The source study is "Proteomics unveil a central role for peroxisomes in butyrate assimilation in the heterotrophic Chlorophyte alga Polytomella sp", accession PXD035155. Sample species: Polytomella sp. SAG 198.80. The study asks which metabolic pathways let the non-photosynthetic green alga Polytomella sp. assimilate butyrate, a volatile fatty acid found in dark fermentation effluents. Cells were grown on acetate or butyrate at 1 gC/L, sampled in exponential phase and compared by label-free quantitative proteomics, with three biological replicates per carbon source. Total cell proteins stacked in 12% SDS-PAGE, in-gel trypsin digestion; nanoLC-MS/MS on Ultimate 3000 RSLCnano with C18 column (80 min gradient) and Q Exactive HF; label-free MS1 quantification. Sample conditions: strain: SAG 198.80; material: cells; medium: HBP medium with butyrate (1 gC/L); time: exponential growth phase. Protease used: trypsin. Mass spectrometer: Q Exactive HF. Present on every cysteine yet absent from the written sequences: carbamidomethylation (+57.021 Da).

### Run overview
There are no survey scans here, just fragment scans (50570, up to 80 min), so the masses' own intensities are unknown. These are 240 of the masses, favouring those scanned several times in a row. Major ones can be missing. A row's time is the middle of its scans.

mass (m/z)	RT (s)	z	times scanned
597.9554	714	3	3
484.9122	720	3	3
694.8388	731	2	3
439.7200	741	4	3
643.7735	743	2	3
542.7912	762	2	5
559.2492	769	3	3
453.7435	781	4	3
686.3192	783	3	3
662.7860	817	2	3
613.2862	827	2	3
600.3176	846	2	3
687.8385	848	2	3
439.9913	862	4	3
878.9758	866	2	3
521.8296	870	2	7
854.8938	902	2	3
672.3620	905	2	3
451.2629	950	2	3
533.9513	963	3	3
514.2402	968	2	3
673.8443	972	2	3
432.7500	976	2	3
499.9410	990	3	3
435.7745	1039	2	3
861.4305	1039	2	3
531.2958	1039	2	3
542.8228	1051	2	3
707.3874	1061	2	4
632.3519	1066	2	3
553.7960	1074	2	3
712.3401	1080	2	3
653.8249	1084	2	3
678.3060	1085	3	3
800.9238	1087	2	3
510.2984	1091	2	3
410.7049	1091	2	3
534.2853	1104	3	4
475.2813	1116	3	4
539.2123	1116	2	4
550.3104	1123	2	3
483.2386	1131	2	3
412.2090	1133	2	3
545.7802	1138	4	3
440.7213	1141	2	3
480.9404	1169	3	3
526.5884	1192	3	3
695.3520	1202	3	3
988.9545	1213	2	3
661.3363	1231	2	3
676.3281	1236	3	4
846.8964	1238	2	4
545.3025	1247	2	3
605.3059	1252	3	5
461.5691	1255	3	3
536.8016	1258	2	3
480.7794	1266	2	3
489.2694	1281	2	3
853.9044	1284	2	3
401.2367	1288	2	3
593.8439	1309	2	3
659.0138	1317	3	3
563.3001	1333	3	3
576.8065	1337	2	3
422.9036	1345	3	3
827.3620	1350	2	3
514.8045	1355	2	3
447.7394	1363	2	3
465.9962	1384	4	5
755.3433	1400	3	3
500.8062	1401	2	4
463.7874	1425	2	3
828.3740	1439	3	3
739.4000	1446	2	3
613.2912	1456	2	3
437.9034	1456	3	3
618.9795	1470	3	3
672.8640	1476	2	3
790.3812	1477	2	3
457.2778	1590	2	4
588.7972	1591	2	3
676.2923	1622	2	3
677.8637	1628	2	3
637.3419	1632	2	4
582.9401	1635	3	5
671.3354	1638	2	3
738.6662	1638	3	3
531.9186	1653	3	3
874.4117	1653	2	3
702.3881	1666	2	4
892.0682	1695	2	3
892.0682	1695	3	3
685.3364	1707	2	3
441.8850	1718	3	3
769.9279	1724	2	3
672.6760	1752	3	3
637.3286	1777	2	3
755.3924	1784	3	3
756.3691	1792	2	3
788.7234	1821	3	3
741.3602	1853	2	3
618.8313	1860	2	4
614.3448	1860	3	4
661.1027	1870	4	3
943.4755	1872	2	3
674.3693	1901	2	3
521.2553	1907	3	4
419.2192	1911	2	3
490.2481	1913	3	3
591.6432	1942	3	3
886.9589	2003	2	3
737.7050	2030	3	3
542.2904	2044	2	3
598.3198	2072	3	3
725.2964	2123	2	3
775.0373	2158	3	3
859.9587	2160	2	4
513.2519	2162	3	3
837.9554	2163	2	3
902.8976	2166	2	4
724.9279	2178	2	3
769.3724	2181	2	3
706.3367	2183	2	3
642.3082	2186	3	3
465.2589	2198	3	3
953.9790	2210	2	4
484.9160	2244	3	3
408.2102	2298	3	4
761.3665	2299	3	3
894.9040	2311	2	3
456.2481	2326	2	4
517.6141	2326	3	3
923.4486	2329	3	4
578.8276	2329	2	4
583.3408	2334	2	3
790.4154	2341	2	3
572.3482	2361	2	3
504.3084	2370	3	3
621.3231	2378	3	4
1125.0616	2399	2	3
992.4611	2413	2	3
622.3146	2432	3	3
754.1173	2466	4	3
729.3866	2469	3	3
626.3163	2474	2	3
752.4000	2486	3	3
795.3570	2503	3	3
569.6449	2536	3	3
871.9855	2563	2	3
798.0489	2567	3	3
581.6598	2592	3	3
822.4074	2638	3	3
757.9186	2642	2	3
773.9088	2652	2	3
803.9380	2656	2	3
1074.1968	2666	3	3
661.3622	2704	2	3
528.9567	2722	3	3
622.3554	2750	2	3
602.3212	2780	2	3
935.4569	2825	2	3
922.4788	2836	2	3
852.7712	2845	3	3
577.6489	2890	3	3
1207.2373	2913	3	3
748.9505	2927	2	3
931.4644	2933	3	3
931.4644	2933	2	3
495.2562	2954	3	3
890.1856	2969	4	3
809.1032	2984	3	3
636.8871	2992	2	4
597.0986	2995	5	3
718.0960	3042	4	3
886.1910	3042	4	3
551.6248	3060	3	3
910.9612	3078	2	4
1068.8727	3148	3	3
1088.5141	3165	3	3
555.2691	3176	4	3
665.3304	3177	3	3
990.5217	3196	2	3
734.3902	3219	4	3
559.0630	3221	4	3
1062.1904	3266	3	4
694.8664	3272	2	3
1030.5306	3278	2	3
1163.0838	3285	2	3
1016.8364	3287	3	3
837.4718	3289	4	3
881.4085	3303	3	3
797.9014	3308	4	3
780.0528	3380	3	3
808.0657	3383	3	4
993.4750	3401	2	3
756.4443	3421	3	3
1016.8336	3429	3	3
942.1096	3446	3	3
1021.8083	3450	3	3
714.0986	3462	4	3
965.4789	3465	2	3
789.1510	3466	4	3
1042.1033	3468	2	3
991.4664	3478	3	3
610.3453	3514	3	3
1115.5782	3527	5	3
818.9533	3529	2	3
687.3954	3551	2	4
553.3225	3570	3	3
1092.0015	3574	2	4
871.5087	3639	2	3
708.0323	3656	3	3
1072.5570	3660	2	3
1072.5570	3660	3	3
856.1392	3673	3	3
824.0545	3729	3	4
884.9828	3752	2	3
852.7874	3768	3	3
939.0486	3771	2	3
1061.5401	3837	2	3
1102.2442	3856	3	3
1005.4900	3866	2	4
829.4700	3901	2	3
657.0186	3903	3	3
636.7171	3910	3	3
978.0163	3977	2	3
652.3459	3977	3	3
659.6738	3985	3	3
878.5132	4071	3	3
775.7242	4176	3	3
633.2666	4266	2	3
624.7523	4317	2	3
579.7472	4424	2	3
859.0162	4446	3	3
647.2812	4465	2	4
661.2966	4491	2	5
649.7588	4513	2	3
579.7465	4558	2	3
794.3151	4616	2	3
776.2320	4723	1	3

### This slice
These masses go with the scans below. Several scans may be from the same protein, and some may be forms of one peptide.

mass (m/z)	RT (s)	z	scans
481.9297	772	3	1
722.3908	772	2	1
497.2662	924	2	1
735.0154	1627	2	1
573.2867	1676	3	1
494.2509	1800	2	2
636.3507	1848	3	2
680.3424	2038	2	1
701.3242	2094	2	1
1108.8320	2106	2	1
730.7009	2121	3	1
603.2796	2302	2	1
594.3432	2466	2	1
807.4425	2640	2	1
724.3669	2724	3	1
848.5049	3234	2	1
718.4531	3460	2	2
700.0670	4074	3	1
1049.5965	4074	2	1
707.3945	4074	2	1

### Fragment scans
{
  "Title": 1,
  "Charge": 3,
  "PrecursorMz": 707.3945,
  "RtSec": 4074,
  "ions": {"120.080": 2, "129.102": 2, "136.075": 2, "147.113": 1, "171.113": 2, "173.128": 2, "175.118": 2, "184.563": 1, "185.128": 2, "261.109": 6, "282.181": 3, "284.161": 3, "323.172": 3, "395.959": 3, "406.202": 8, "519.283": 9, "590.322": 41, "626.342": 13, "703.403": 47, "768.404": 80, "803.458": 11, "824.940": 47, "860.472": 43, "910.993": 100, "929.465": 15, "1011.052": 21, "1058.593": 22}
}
Peak annotations: 175.118 = y1 +R; 406.202 = y4 +GSS; 519.283 = y5 +I; 590.322 = y6 +A; 703.403 = y7 +L; 1058.593 = y11; 768.404 = y16++; 824.940 = y17++ +I; 860.472 = y18++ +A; 910.993 = y19++ +T; 1011.052 = y21++ +SI; 282.181 = b3-H2O; 171.113 = int IG; 185.128 = int AI
Peptide call: VSITAIGIDAVANAVLAIGSSR and a sodium ion in place of a proton (+21.982 Da), position not fixed by the fragments
Conf.: 0.90

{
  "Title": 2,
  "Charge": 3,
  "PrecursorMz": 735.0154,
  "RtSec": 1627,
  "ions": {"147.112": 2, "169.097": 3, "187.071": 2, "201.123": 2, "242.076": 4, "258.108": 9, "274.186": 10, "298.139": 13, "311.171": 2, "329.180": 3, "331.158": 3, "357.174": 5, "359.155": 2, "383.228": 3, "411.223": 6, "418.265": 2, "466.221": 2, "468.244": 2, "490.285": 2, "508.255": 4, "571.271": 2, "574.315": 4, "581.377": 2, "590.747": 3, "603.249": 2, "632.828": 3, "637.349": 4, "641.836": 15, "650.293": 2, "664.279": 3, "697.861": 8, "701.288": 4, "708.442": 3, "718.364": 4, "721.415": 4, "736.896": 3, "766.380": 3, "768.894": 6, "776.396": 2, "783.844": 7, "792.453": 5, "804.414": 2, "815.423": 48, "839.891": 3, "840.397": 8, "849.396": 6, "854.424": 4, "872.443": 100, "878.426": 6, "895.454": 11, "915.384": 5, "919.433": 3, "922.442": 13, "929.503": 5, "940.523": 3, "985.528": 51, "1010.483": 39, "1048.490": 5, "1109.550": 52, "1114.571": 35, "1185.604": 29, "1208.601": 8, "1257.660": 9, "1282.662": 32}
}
Peak annotations: 147.112 = y1 +K; 418.265 = y4 +GTI; 721.415 = y7 +GFV; 792.453 = y8 +A; 929.503 = y9 +H; 1257.660 = y12 +NVD; 697.861 = y13++ +H; 768.894 = y15++ +AA; 922.442 = y17++ +FC; 359.155 = b4; 201.123 = y4-NH3++; 839.891 = y16-H2O++; 840.397 = y16-NH3++; 242.076 = b3-H2O; 331.158 = a4
Peptide call: DSGVFCAAHNVDHAGFVGTIK with an M+1 precursor
Conf.: 0.90

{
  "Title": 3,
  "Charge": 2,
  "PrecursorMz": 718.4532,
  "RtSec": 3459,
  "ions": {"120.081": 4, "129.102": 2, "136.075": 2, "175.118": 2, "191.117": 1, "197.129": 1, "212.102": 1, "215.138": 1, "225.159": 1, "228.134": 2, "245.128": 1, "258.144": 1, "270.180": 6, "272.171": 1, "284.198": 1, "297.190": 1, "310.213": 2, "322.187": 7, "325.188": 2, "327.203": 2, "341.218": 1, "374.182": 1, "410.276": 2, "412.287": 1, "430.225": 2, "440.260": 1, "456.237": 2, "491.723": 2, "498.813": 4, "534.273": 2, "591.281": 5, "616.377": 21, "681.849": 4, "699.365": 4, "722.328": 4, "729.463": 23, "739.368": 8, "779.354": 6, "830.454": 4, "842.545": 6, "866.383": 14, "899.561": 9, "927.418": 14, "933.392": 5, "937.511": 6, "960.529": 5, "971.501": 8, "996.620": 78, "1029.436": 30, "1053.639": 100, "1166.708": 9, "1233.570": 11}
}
Peak annotations: 175.118 = y1 +R; 616.377 = y6; 729.463 = y7 +I; 842.545 = y8 +L; 899.561 = y9 +G; 996.620 = y10 +P; 498.813 = y10++; 1053.639 = y11 +G; 270.180 = b3 +VGL; 129.102 = a2; 212.102 = int GPG; 258.144 = int IGS; 284.198 = int GLL; 325.188 = int LGPG; 341.218 = int GLLG
Peptide call: VGLLGPGLIGSALLR
Conf.: 0.99

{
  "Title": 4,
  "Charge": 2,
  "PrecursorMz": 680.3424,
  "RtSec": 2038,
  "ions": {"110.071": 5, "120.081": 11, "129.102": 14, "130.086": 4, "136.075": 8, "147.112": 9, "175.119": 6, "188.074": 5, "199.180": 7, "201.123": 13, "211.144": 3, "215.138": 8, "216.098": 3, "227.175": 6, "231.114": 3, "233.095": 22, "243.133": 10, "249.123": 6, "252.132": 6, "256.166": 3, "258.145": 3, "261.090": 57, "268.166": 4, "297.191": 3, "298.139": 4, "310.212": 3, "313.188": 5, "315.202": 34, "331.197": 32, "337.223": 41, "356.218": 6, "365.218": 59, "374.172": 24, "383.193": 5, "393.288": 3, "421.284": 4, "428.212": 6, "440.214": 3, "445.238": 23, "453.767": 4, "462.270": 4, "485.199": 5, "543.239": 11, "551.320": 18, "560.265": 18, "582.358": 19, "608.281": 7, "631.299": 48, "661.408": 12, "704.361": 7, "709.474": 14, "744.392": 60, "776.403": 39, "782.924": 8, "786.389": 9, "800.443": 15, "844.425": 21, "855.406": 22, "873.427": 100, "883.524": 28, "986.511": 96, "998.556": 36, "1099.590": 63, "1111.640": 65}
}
Peak annotations: 147.112 = y1 +K; 331.197 = y3 +PS; 445.238 = y4 +N; 560.265 = y5 +D; 631.299 = y6 +A; 744.392 = y7 +L; 873.427 = y8 +E; 986.511 = y9 +L; 1099.590 = y10 +I; 261.090 = b2 +ME; 374.172 = b3 +I; 129.102 = y1-H2O; 130.086 = y1-NH3; 313.188 = y3-H2O; 428.212 = y4-NH3; 543.239 = y5-NH3; 855.406 = y8-H2O; 233.095 = a2; 199.180 = int IL-CO; 215.138 = int EI-CO; 227.175 = int IL; 243.133 = int EI; 356.218 = int EIL
Peptide call: MEILELADNPSK
Conf.: 0.99

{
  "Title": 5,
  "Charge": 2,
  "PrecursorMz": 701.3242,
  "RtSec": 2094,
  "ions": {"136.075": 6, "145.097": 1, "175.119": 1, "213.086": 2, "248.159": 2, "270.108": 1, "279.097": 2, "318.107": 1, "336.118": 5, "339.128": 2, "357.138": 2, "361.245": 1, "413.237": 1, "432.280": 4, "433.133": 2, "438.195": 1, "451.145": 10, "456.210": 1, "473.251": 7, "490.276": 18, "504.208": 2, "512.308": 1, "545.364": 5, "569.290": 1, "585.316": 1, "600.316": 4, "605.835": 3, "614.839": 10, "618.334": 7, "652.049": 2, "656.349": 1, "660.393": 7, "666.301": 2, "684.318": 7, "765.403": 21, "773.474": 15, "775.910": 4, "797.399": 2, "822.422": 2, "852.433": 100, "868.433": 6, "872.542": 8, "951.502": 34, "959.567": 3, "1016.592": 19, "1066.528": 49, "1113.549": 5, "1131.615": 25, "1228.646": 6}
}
Peak annotations: 175.119 = y1 +R; 490.276 = y4 +PAF; 618.334 = y5 +Q; 765.403 = y6 +F; 852.433 = y7 +S; 951.502 = y8 +V; 1066.528 = y9 +D; 336.118 = b3 +DGY; 451.145 = b4 +D; 473.251 = y4-NH3; 318.107 = b3-H2O; 433.133 = b4-H2O; 279.097 = int YD; 136.075 = Imm-Y
Peptide call: DGYDVSFQPAFR
Conf.: 0.99

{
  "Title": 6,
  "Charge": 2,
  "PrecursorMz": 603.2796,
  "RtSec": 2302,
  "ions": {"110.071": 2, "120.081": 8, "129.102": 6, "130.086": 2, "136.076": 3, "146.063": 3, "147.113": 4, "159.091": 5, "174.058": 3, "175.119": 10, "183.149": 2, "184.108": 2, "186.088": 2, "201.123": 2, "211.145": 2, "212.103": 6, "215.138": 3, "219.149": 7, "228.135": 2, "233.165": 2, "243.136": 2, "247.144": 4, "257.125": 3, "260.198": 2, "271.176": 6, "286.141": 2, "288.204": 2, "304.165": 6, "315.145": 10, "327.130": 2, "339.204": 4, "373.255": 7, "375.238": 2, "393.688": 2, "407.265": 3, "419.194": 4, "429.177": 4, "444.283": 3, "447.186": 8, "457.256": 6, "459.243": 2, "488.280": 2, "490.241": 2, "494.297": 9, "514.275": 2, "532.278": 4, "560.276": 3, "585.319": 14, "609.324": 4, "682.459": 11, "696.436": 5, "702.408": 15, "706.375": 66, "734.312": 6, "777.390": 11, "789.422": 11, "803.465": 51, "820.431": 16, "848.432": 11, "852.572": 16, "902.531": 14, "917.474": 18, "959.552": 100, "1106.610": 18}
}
Peak annotations: 147.113 = y1 +K; 260.198 = y2 +I; 407.265 = y3 +F; 494.297 = y4 +S; 609.324 = y5 +D; 706.375 = y6 +P; 917.474 = y8 +PN; 459.243 = y8++; 174.058 = b1 +(+42.01)-M; 129.102 = y1-H2O; 130.086 = y1-NH3; 146.063 = a1; 327.130 = int DPN; 447.186 = int PDSF; 560.276 = int PDSFI; 120.081 = Imm-F
Peptide call: (+42.01)-MDPNPDSFIK
Conf.: 0.99
Likely also present: VFGVTTLDVVR, 2+, precursor 603.35. Ions: 175.119 = y1; 247.144 = b2; 304.165 = b3; 373.255 = y3; 488.280 = y4; 803.465 = y7; 902.531 = y8; 959.552 = y9

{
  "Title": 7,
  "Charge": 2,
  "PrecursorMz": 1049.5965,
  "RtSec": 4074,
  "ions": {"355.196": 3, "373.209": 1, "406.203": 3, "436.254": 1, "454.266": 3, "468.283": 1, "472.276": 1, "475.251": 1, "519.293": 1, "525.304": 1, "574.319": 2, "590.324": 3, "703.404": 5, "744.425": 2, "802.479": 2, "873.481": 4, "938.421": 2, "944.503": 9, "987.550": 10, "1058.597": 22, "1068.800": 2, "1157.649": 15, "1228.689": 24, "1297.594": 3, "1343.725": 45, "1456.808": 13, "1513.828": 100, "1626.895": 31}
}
Relative to scan 1, this peptide measures about 21.98 Da lighter. Recurring here: scan 1's y4, y5, y6, y7 and y11.
Peak annotations: 406.203 = y4; 519.293 = y5 +I; 590.324 = y6 +A; 703.404 = y7 +L; 802.479 = y8 +V; 987.550 = y10 +NA; 1058.597 = y11 +A; 1157.649 = y12 +V; 1228.689 = y13 +A; 1343.725 = y14 +D; 1456.808 = y15 +I; 1513.828 = y16 +G; 1626.895 = y17 +I; 472.276 = b5; 454.266 = b5-H2O; 373.209 = int SITA
Peptide call: VSITAIGIDAVANAVLAIGSSR
Conf.: 0.99

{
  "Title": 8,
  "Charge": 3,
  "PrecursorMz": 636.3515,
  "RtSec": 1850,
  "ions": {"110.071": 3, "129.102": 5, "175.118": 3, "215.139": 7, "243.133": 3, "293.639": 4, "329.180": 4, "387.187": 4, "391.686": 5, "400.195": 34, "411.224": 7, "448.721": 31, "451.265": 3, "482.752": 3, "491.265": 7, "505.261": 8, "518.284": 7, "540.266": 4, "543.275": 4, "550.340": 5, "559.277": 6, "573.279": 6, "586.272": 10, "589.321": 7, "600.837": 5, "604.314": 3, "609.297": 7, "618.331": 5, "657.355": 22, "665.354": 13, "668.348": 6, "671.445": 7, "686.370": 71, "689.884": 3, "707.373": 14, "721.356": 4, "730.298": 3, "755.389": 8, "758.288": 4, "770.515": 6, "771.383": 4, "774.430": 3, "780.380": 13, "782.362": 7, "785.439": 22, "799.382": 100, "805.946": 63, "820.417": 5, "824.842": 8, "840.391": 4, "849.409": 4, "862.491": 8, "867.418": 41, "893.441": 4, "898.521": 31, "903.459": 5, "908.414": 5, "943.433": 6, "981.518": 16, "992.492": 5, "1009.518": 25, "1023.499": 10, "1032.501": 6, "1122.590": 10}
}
Peak annotations: 518.284 = y4; 589.321 = y5 +A; 686.370 = y6 +P; 785.439 = y7 +V; 898.521 = y8 +I; 586.272 = b4; 293.639 = b4++; 799.382 = b6 +VN; 400.195 = b6++; 448.721 = b7++ +P; 1009.518 = b8 +L; 505.261 = b8++; 129.102 = y1-H2O; 387.187 = y3-H2O; 782.362 = b6-NH3; 391.686 = b6-NH3++; 992.492 = b8-NH3; 771.383 = a6; 981.518 = a8; 215.139 = int LE-CO; 243.133 = int LE; 411.224 = int PALE; 540.266 = int PALEE; 110.071 = Imm-H
Peptide call: HRYEVNPLIVPALEEK
Conf.: 0.99
Likely also present: DKEGLDVEGVSDDVIYR, 3+, precursor 636.98. Ions: 175.118 = y1; 451.265 = y3; 543.275 = b5; 867.418 = y7; 943.433 = b9

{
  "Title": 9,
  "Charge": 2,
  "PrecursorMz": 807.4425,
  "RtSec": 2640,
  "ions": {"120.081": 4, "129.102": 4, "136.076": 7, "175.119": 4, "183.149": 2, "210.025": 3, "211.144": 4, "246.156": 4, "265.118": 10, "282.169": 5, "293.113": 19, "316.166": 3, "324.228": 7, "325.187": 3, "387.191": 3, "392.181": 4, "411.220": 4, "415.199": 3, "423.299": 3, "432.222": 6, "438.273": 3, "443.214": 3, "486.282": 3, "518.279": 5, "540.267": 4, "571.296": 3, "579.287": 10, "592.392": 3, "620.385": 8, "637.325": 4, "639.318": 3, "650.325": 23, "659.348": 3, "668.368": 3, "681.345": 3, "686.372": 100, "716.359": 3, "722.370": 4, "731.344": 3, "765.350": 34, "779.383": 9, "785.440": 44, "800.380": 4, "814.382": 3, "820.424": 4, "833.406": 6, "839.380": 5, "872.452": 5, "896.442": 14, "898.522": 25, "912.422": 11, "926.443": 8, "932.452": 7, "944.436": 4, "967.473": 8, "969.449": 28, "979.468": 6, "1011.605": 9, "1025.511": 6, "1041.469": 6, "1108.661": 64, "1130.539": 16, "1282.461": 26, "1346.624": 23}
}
Compared with scan 8, the neutral mass is about 293.16 Da lighter. The peaks in common include that scan's y4, y6, y7 and y8. Shifted by that mass: that scan's b4 to 293.113 (b2 here), b8 to 716.359 (b6 here).
Peak annotations: 518.279 = y4; 686.372 = y6 +PA; 785.440 = y7 +V; 898.522 = y8 +I; 1011.605 = y9 +L; 1108.661 = y10 +P; 293.113 = b2 +YE; 392.181 = b3 +V; 716.359 = b6 +NPL; 129.102 = y1-H2O; 387.191 = y3-H2O; 265.118 = a2; 183.149 = int PL-CO; 211.144 = int PL; 324.228 = int PLI; 325.187 = int NPL; 411.220 = int PALE; 423.299 = int PLIV; 438.273 = int NPLI; 443.214 = int ALEE; 540.267 = int PALEE; 136.076 = Imm-Y
Peptide call: YEVNPLIVPALEEK
Conf.: 0.99

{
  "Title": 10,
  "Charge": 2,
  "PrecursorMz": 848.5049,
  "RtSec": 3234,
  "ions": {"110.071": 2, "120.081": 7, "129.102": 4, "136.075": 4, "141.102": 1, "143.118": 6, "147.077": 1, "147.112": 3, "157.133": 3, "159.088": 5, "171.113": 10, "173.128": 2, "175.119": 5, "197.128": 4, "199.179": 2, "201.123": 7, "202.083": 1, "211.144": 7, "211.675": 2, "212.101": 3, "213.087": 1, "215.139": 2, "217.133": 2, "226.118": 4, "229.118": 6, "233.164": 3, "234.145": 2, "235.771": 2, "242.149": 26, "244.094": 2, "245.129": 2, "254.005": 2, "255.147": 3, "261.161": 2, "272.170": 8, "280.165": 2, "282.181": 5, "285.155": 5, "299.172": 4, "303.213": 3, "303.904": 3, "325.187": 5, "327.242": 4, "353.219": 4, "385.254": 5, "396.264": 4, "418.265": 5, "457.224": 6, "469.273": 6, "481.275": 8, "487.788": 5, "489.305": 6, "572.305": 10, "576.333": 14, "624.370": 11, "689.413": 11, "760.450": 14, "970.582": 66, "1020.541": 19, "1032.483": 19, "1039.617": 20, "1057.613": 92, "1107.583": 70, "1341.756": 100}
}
Peak annotations: 147.112 = y1 +K; 234.145 = y2 +S; 418.265 = y4 +AL; 489.305 = y5 +A; 576.333 = y6 +S; 689.413 = y7 +L; 760.450 = y8 +A; 970.582 = y10 +PL; 1057.613 = y11 +S; 1341.756 = y14 +GNL; 171.113 = b2 +AV; 242.149 = b3 +A; 129.102 = y1-H2O; 1039.617 = y11-H2O; 143.118 = a2; 173.128 = int LS-CO; 201.123 = int LS; 211.144 = int PL; 282.181 = int PLA; 285.155 = int IGN
Peptide call: AVAIGNLSPLALSAALSK
Conf.: 0.99

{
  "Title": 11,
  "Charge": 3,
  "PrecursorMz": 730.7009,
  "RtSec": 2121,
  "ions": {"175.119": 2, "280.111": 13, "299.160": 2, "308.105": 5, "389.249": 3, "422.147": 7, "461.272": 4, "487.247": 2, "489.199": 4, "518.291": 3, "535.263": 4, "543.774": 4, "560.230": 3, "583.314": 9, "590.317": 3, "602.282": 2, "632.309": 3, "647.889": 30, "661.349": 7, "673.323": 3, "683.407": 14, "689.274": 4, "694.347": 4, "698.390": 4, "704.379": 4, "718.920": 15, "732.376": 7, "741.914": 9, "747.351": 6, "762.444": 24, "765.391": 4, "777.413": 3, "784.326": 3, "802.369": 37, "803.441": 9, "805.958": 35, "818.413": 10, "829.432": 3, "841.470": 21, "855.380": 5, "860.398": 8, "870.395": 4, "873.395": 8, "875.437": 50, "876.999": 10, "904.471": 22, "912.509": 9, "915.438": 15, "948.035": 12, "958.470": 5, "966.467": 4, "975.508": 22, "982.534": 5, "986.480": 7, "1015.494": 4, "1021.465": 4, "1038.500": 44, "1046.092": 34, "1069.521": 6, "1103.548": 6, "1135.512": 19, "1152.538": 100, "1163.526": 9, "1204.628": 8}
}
Peak annotations: 461.272 = y4; 590.317 = y5 +E; 661.349 = y6 +A; 732.376 = y7 +A; 803.441 = y8 +A; 904.471 = y9 +T; 975.508 = y10 +A; 1103.548 = y11 +Q; 1204.628 = y12 +T; 487.247 = b4; 602.282 = b5 +D; 673.323 = b6 +A; 802.369 = b7 +E; 915.438 = b8 +I; 986.480 = b9 +A; 958.470 = y10-NH3; 543.774 = y11-NH3++; 1069.521 = b10-H2O; 489.199 = int PEFD; 560.230 = int PEFDA; 689.274 = int PEFDAE
Peptide call: LPEFDAEIATQATAAAEKGEK
Conf.: 0.99
Likely also present: CFNYGNWETLR, 2+, precursor 730.32. Ions: 175.119 = y1; 308.105 = b2; 389.249 = y3; 422.147 = b3; 518.291 = y4; 818.413 = y6; 875.437 = y7; 1038.500 = y8; 1152.538 = y9

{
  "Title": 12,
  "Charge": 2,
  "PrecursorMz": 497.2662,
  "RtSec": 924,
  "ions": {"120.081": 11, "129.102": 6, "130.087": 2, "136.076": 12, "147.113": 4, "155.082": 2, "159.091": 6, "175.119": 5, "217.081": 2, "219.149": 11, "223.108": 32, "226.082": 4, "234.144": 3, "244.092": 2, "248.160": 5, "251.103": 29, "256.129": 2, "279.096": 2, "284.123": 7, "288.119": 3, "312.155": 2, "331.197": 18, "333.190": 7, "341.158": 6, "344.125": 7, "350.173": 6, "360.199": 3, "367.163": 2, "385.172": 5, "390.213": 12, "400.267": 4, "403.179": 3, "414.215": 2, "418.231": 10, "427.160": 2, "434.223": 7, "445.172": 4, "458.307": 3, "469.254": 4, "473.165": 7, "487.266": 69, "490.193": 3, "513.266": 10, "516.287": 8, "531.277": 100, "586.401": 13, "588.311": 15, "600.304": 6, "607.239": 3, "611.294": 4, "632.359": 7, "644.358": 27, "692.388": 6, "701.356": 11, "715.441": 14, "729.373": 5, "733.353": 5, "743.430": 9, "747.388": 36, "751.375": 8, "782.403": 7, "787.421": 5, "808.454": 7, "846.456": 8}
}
Peak annotations: 147.113 = y1 +K; 234.144 = y2 +S; 331.197 = y3 +P; 418.231 = y4 +S; 632.359 = y6 +TL; 747.388 = y7 +D; 846.456 = y8 +V; 129.102 = y1-H2O; 130.087 = y1-NH3; 729.373 = y7-H2O; 219.149 = a2; 120.081 = Imm-F
Peptide call: FVDTLSPSK
Conf.: 0.99

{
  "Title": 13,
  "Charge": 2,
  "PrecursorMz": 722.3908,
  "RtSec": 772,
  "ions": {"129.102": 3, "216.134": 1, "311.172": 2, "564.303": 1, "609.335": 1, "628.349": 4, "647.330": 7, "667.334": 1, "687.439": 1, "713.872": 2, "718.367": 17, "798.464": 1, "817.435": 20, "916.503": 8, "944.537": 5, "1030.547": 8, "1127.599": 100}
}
Peak annotations: 647.330 = y6; 718.367 = y7 +A; 817.435 = y8 +V; 916.503 = y9 +V; 1030.547 = y10 +N; 1127.599 = y11 +P; 564.303 = y11++; 628.349 = y12++ +K; 609.335 = b6-H2O; 713.872 = parent-NH3++; 216.134 = int SK; 311.172 = int PNV
Peptide call: TSKPNVVAGAICAR
Conf.: 0.99

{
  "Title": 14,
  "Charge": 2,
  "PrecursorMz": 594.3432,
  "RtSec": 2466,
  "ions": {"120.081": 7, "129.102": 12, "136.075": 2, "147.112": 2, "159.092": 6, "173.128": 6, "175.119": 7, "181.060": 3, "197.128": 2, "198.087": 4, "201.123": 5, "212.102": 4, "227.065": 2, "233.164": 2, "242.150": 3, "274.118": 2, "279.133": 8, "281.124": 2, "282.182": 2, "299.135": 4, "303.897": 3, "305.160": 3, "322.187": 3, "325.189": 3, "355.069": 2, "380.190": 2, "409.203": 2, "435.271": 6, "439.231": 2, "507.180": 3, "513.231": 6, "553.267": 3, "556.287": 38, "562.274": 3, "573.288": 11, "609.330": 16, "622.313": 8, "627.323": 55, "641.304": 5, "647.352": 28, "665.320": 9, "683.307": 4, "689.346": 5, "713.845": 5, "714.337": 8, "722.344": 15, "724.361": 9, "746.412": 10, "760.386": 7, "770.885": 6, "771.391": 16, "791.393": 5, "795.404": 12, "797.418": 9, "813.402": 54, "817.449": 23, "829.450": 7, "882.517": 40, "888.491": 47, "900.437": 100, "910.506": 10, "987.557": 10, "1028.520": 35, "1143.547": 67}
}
Peak annotations: 175.119 = y1 +R; 435.271 = y3 +FL; 647.352 = y5 +PD; 746.412 = y6 +V; 817.449 = y7 +A; 888.491 = y8 +A; 987.557 = y9 +V; 201.123 = b2 +VT; 282.182 = b3-H2O; 173.128 = a2; 120.081 = Imm-F
Peptide call: VTVAAVPDFLR
Conf.: 0.95

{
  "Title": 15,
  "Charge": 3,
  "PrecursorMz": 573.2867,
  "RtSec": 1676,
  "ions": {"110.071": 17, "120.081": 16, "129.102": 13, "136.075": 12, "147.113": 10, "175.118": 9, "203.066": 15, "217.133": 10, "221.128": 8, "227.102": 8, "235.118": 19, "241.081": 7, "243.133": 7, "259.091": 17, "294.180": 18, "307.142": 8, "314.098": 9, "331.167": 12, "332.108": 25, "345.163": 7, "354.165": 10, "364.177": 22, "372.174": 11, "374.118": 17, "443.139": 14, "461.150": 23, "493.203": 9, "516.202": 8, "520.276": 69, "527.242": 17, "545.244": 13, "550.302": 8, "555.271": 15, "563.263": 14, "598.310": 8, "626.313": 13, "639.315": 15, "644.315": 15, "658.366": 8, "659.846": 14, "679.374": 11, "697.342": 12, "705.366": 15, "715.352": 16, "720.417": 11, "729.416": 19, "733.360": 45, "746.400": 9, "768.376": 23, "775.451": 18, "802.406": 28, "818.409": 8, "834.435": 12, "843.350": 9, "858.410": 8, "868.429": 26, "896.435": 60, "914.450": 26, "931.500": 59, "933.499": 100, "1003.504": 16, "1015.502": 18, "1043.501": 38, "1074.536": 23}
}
Peak annotations: 147.113 = y1 +K; 294.180 = y2 +F; 520.276 = y4 +PE; 1003.504 = y8; 1074.536 = y9 +A; 235.118 = b2 +HP; 545.244 = b4 +FY; 644.315 = b5 +V; 715.352 = b6 +A; 914.450 = b8 +AQ; 129.102 = y1-H2O; 733.360 = y12-H2O++; 364.177 = b3-H2O; 527.242 = b4-H2O; 626.313 = b5-H2O; 697.342 = b6-H2O; 768.376 = b7-H2O; 896.435 = b8-H2O; 1043.501 = b9-H2O; 227.102 = int PE; 110.071 = Imm-H; 120.081 = Imm-F; 136.075 = Imm-Y
Peptide call: HPFYVAAQFHPEFK
Conf.: 0.99

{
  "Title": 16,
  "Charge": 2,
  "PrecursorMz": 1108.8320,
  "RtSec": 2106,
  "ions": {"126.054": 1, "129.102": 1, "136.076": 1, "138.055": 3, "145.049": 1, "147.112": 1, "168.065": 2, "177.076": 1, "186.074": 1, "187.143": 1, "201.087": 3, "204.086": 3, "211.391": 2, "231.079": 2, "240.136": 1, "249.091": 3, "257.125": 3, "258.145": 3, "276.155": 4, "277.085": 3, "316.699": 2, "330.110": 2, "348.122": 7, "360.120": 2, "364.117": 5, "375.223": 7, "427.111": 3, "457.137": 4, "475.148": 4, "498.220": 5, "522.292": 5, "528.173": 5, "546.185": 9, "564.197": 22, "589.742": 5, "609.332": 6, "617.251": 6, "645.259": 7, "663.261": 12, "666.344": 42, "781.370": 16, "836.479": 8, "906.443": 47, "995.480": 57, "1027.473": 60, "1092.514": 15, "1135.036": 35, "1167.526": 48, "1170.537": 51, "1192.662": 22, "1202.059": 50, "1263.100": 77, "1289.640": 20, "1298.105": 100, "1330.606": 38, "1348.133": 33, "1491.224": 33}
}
Peak annotations: no assignments
Peptide call: no peptide assigned

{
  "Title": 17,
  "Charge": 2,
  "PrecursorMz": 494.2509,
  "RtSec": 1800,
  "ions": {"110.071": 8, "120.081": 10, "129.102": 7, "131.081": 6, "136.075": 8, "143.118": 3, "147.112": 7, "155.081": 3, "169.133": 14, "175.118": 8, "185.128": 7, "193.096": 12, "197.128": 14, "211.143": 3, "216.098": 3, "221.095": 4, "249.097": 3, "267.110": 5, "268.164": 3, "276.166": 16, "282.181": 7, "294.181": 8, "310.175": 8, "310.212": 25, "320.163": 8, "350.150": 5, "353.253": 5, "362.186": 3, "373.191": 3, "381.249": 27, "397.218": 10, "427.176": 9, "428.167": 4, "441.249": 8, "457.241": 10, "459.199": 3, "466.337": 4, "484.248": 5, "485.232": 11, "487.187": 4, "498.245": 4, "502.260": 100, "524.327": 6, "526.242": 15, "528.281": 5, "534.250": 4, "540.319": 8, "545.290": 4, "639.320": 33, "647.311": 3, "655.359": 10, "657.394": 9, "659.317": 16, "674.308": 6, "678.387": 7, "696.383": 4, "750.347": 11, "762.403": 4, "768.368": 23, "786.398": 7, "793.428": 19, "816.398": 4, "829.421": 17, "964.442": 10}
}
Peak annotations: 147.112 = y1 +K; 310.175 = y2 +Y; 457.241 = y3 +F; 528.281 = y4 +A; 659.317 = y5 +M; 829.421 = y7 +GI; 216.098 = b3 +SAG; 129.102 = y1-H2O; 131.081 = a2; 120.081 = Imm-F; 136.075 = Imm-Y
Peptide call: SAGIMAFYK
Conf.: 0.90

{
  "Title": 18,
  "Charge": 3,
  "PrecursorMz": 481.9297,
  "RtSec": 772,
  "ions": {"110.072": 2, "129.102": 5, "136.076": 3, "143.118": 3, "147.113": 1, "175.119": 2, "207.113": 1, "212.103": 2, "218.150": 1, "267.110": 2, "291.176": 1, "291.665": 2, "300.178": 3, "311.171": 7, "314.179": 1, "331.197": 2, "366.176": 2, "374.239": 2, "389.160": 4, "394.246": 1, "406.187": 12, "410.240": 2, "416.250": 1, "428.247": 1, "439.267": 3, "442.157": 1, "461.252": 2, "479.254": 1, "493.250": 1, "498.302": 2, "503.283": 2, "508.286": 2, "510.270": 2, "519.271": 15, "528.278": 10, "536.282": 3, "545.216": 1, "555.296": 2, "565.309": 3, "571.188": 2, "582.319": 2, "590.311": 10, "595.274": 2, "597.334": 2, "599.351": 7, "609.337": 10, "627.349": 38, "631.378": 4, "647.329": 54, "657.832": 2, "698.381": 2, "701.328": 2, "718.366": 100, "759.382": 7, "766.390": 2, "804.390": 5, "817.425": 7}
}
Peak annotations: 175.119 = y1 +R; 406.187 = y3 +CA; 519.271 = y4 +I; 590.311 = y5 +A; 647.329 = y6 +G; 718.366 = y7 +A; 528.278 = b5; 627.349 = b6 +V; 314.179 = b6++; 389.160 = y3-NH3; 510.270 = b5-H2O; 609.337 = b6-H2O; 599.351 = a6; 212.103 = int PN; 311.171 = int PNV; 410.240 = int PNVV; 439.267 = int KPNV
Peptide call: TSKPNVVAGAICAR
Conf.: 0.99

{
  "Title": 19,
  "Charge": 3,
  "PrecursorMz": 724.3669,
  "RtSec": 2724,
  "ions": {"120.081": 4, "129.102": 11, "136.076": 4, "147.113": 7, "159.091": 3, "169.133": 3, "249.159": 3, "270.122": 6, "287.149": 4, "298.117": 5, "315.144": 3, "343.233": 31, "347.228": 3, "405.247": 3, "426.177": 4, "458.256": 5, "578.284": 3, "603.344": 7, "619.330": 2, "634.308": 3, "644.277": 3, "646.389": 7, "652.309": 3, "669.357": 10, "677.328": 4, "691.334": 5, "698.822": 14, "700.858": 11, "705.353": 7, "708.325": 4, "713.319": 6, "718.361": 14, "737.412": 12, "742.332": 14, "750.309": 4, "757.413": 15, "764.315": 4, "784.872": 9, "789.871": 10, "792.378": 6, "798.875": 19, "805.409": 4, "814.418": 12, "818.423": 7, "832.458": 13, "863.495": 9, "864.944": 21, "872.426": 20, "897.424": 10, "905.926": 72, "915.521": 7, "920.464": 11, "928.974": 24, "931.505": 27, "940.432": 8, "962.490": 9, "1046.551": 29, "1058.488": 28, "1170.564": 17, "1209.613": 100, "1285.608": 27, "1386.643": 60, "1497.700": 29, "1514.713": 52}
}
Peak annotations: 147.113 = y1 +K; 343.233 = y3 +PV; 458.256 = y4 +D; 700.858 = y12++; 757.413 = y13++ +L; 814.418 = y14++ +N; 864.944 = y15++ +T; 928.974 = y16++ +Q; 315.144 = b2 +QW; 129.102 = y1-H2O; 805.409 = y14-H2O++; 920.464 = y16-NH3++; 298.117 = b2-NH3; 426.177 = b3-NH3; 698.822 = b11-H2O++; 742.332 = b12-H2O++; 798.875 = b13-H2O++; 905.926 = b15-H2O++; 287.149 = a2; 718.361 = parent-H2O+++; 159.091 = Imm-W
Peptide call: QWQTNLADRWDSLVDPVK
Conf.: 0.90

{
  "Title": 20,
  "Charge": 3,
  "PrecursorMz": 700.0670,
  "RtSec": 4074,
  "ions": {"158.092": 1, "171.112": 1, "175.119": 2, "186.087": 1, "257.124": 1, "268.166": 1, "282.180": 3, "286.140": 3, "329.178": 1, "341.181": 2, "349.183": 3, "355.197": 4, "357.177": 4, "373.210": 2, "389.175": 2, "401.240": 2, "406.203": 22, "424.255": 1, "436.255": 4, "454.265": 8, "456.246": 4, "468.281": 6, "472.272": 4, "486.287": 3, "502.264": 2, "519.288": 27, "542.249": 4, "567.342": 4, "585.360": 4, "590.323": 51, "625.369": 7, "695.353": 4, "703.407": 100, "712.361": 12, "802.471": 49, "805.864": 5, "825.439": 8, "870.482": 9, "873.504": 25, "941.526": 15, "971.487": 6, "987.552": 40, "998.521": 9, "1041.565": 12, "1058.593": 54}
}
Same neutral mass as scan 7, in a different charge state and at about the same time. Recurring here: scan 7's b5, y4, y5, y6, y7, y8, y10 and y11.
Peak annotations: 175.119 = y1 +R; 349.183 = y3 +SS; 406.203 = y4 +G; 519.288 = y5 +I; 590.323 = y6 +A; 703.407 = y7 +L; 802.471 = y8 +V; 873.504 = y9 +A; 987.552 = y10 +N; 1058.593 = y11 +A; 401.240 = b4; 472.272 = b5 +A; 585.360 = b6 +I; 870.482 = b9 +GID; 941.526 = b10 +A; 158.092 = y1-NH3; 389.175 = y4-NH3; 502.264 = y5-NH3; 1041.565 = y11-NH3; 282.180 = b3-H2O; 454.265 = b5-H2O; 567.342 = b6-H2O; 171.112 = int IG; 186.087 = int AN; 257.124 = int ANA; 286.140 = int GID; 329.178 = int AIGS; 357.177 = int GIDA; 373.210 = int SITA
Peptide call: VSITAIGIDAVANAVLAIGSSR
Conf.: 0.99

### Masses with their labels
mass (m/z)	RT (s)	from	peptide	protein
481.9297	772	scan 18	TSKPNVVAGAICAR	Uncharacterized protein (A0A7S0UM43)
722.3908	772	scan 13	TSKPNVVAGAICAR	Uncharacterized protein (A0A7S0UM43)
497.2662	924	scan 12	FVDTLSPSK	Homoserine dehydrogenase (A0A7S0YDF7)
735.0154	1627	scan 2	DSGVFCAAHNVDHAGFVGTIK with an M+1 precursor	phenylalanine--tRNA ligase (A0A7S0YCZ8)
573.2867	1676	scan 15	HPFYVAAQFHPEFK	CTP synthase (A0A7S0VQB1)
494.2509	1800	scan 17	SAGIMAFYK	Aldehyde dehydrogenase domain-containing protein (A0A7S0UZ41)
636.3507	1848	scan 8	HRYEVNPLIVPALEEK	CTP synthase (A0A7S0VQB1)
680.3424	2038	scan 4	MEILELADNPSK	CTP synthase (A0A7S0VQB1)
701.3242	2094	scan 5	DGYDVSFQPAFR	Uncharacterized protein (A0A7S0UM43)
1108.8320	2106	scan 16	unassigned	-
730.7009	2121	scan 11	LPEFDAEIATQATAAAEKGEK	Homoserine dehydrogenase (A0A7S0YDF7)
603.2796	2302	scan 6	(+42.01)-MDPNPDSFIK	Uncharacterized protein (A0A7S0UM43)
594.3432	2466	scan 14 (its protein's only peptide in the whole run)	VTVAAVPDFLR	Uncharacterized protein (A0A7S0YEB5) (rests on one peptide)
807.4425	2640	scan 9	YEVNPLIVPALEEK	CTP synthase (A0A7S0VQB1)
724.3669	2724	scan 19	QWQTNLADRWDSLVDPVK	CTP synthase (A0A7S0VQB1)
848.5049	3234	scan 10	AVAIGNLSPLALSAALSK	RRM domain-containing protein (A0A7S0YH49)
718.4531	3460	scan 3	VGLLGPGLIGSALLR	Homoserine dehydrogenase (A0A7S0YDF7)
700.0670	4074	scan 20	VSITAIGIDAVANAVLAIGSSR	Uncharacterized protein (A0A7S0UM43)
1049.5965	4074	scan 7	VSITAIGIDAVANAVLAIGSSR	Uncharacterized protein (A0A7S0UM43)
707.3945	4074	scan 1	VSITAIGIDAVANAVLAIGSSR + a sodium ion in place of a proton (+21.982 Da) (site open)	Uncharacterized protein (A0A7S0UM43)

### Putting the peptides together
- Scans 1, 5, 6, 7, 13, 18 and 20: 4 peptides of Uncharacterized protein (PPAR00522_LOCUS380, A0A7S0UM43, Polytomella parva). These scans cover residues 1-10, 61-72, 107-120 and 127-148 of its 215 residues.
- Scans 3, 11 and 12: 3 peptides of Homoserine dehydrogenase (PPAR00522_LOCUS6714, A0A7S0YDF7, Polytomella parva). These scans cover residues 5-19, 85-93 and 272-292 of its 380 residues.
- Scans 4, 8, 9, 15 and 19: 5 peptides of CTP synthase (PPAR00522_LOCUS21650, A0A7S0VQB1, Polytomella parva). These scans cover residues 283-300, 478-493 and 507-532 of its 565 residues.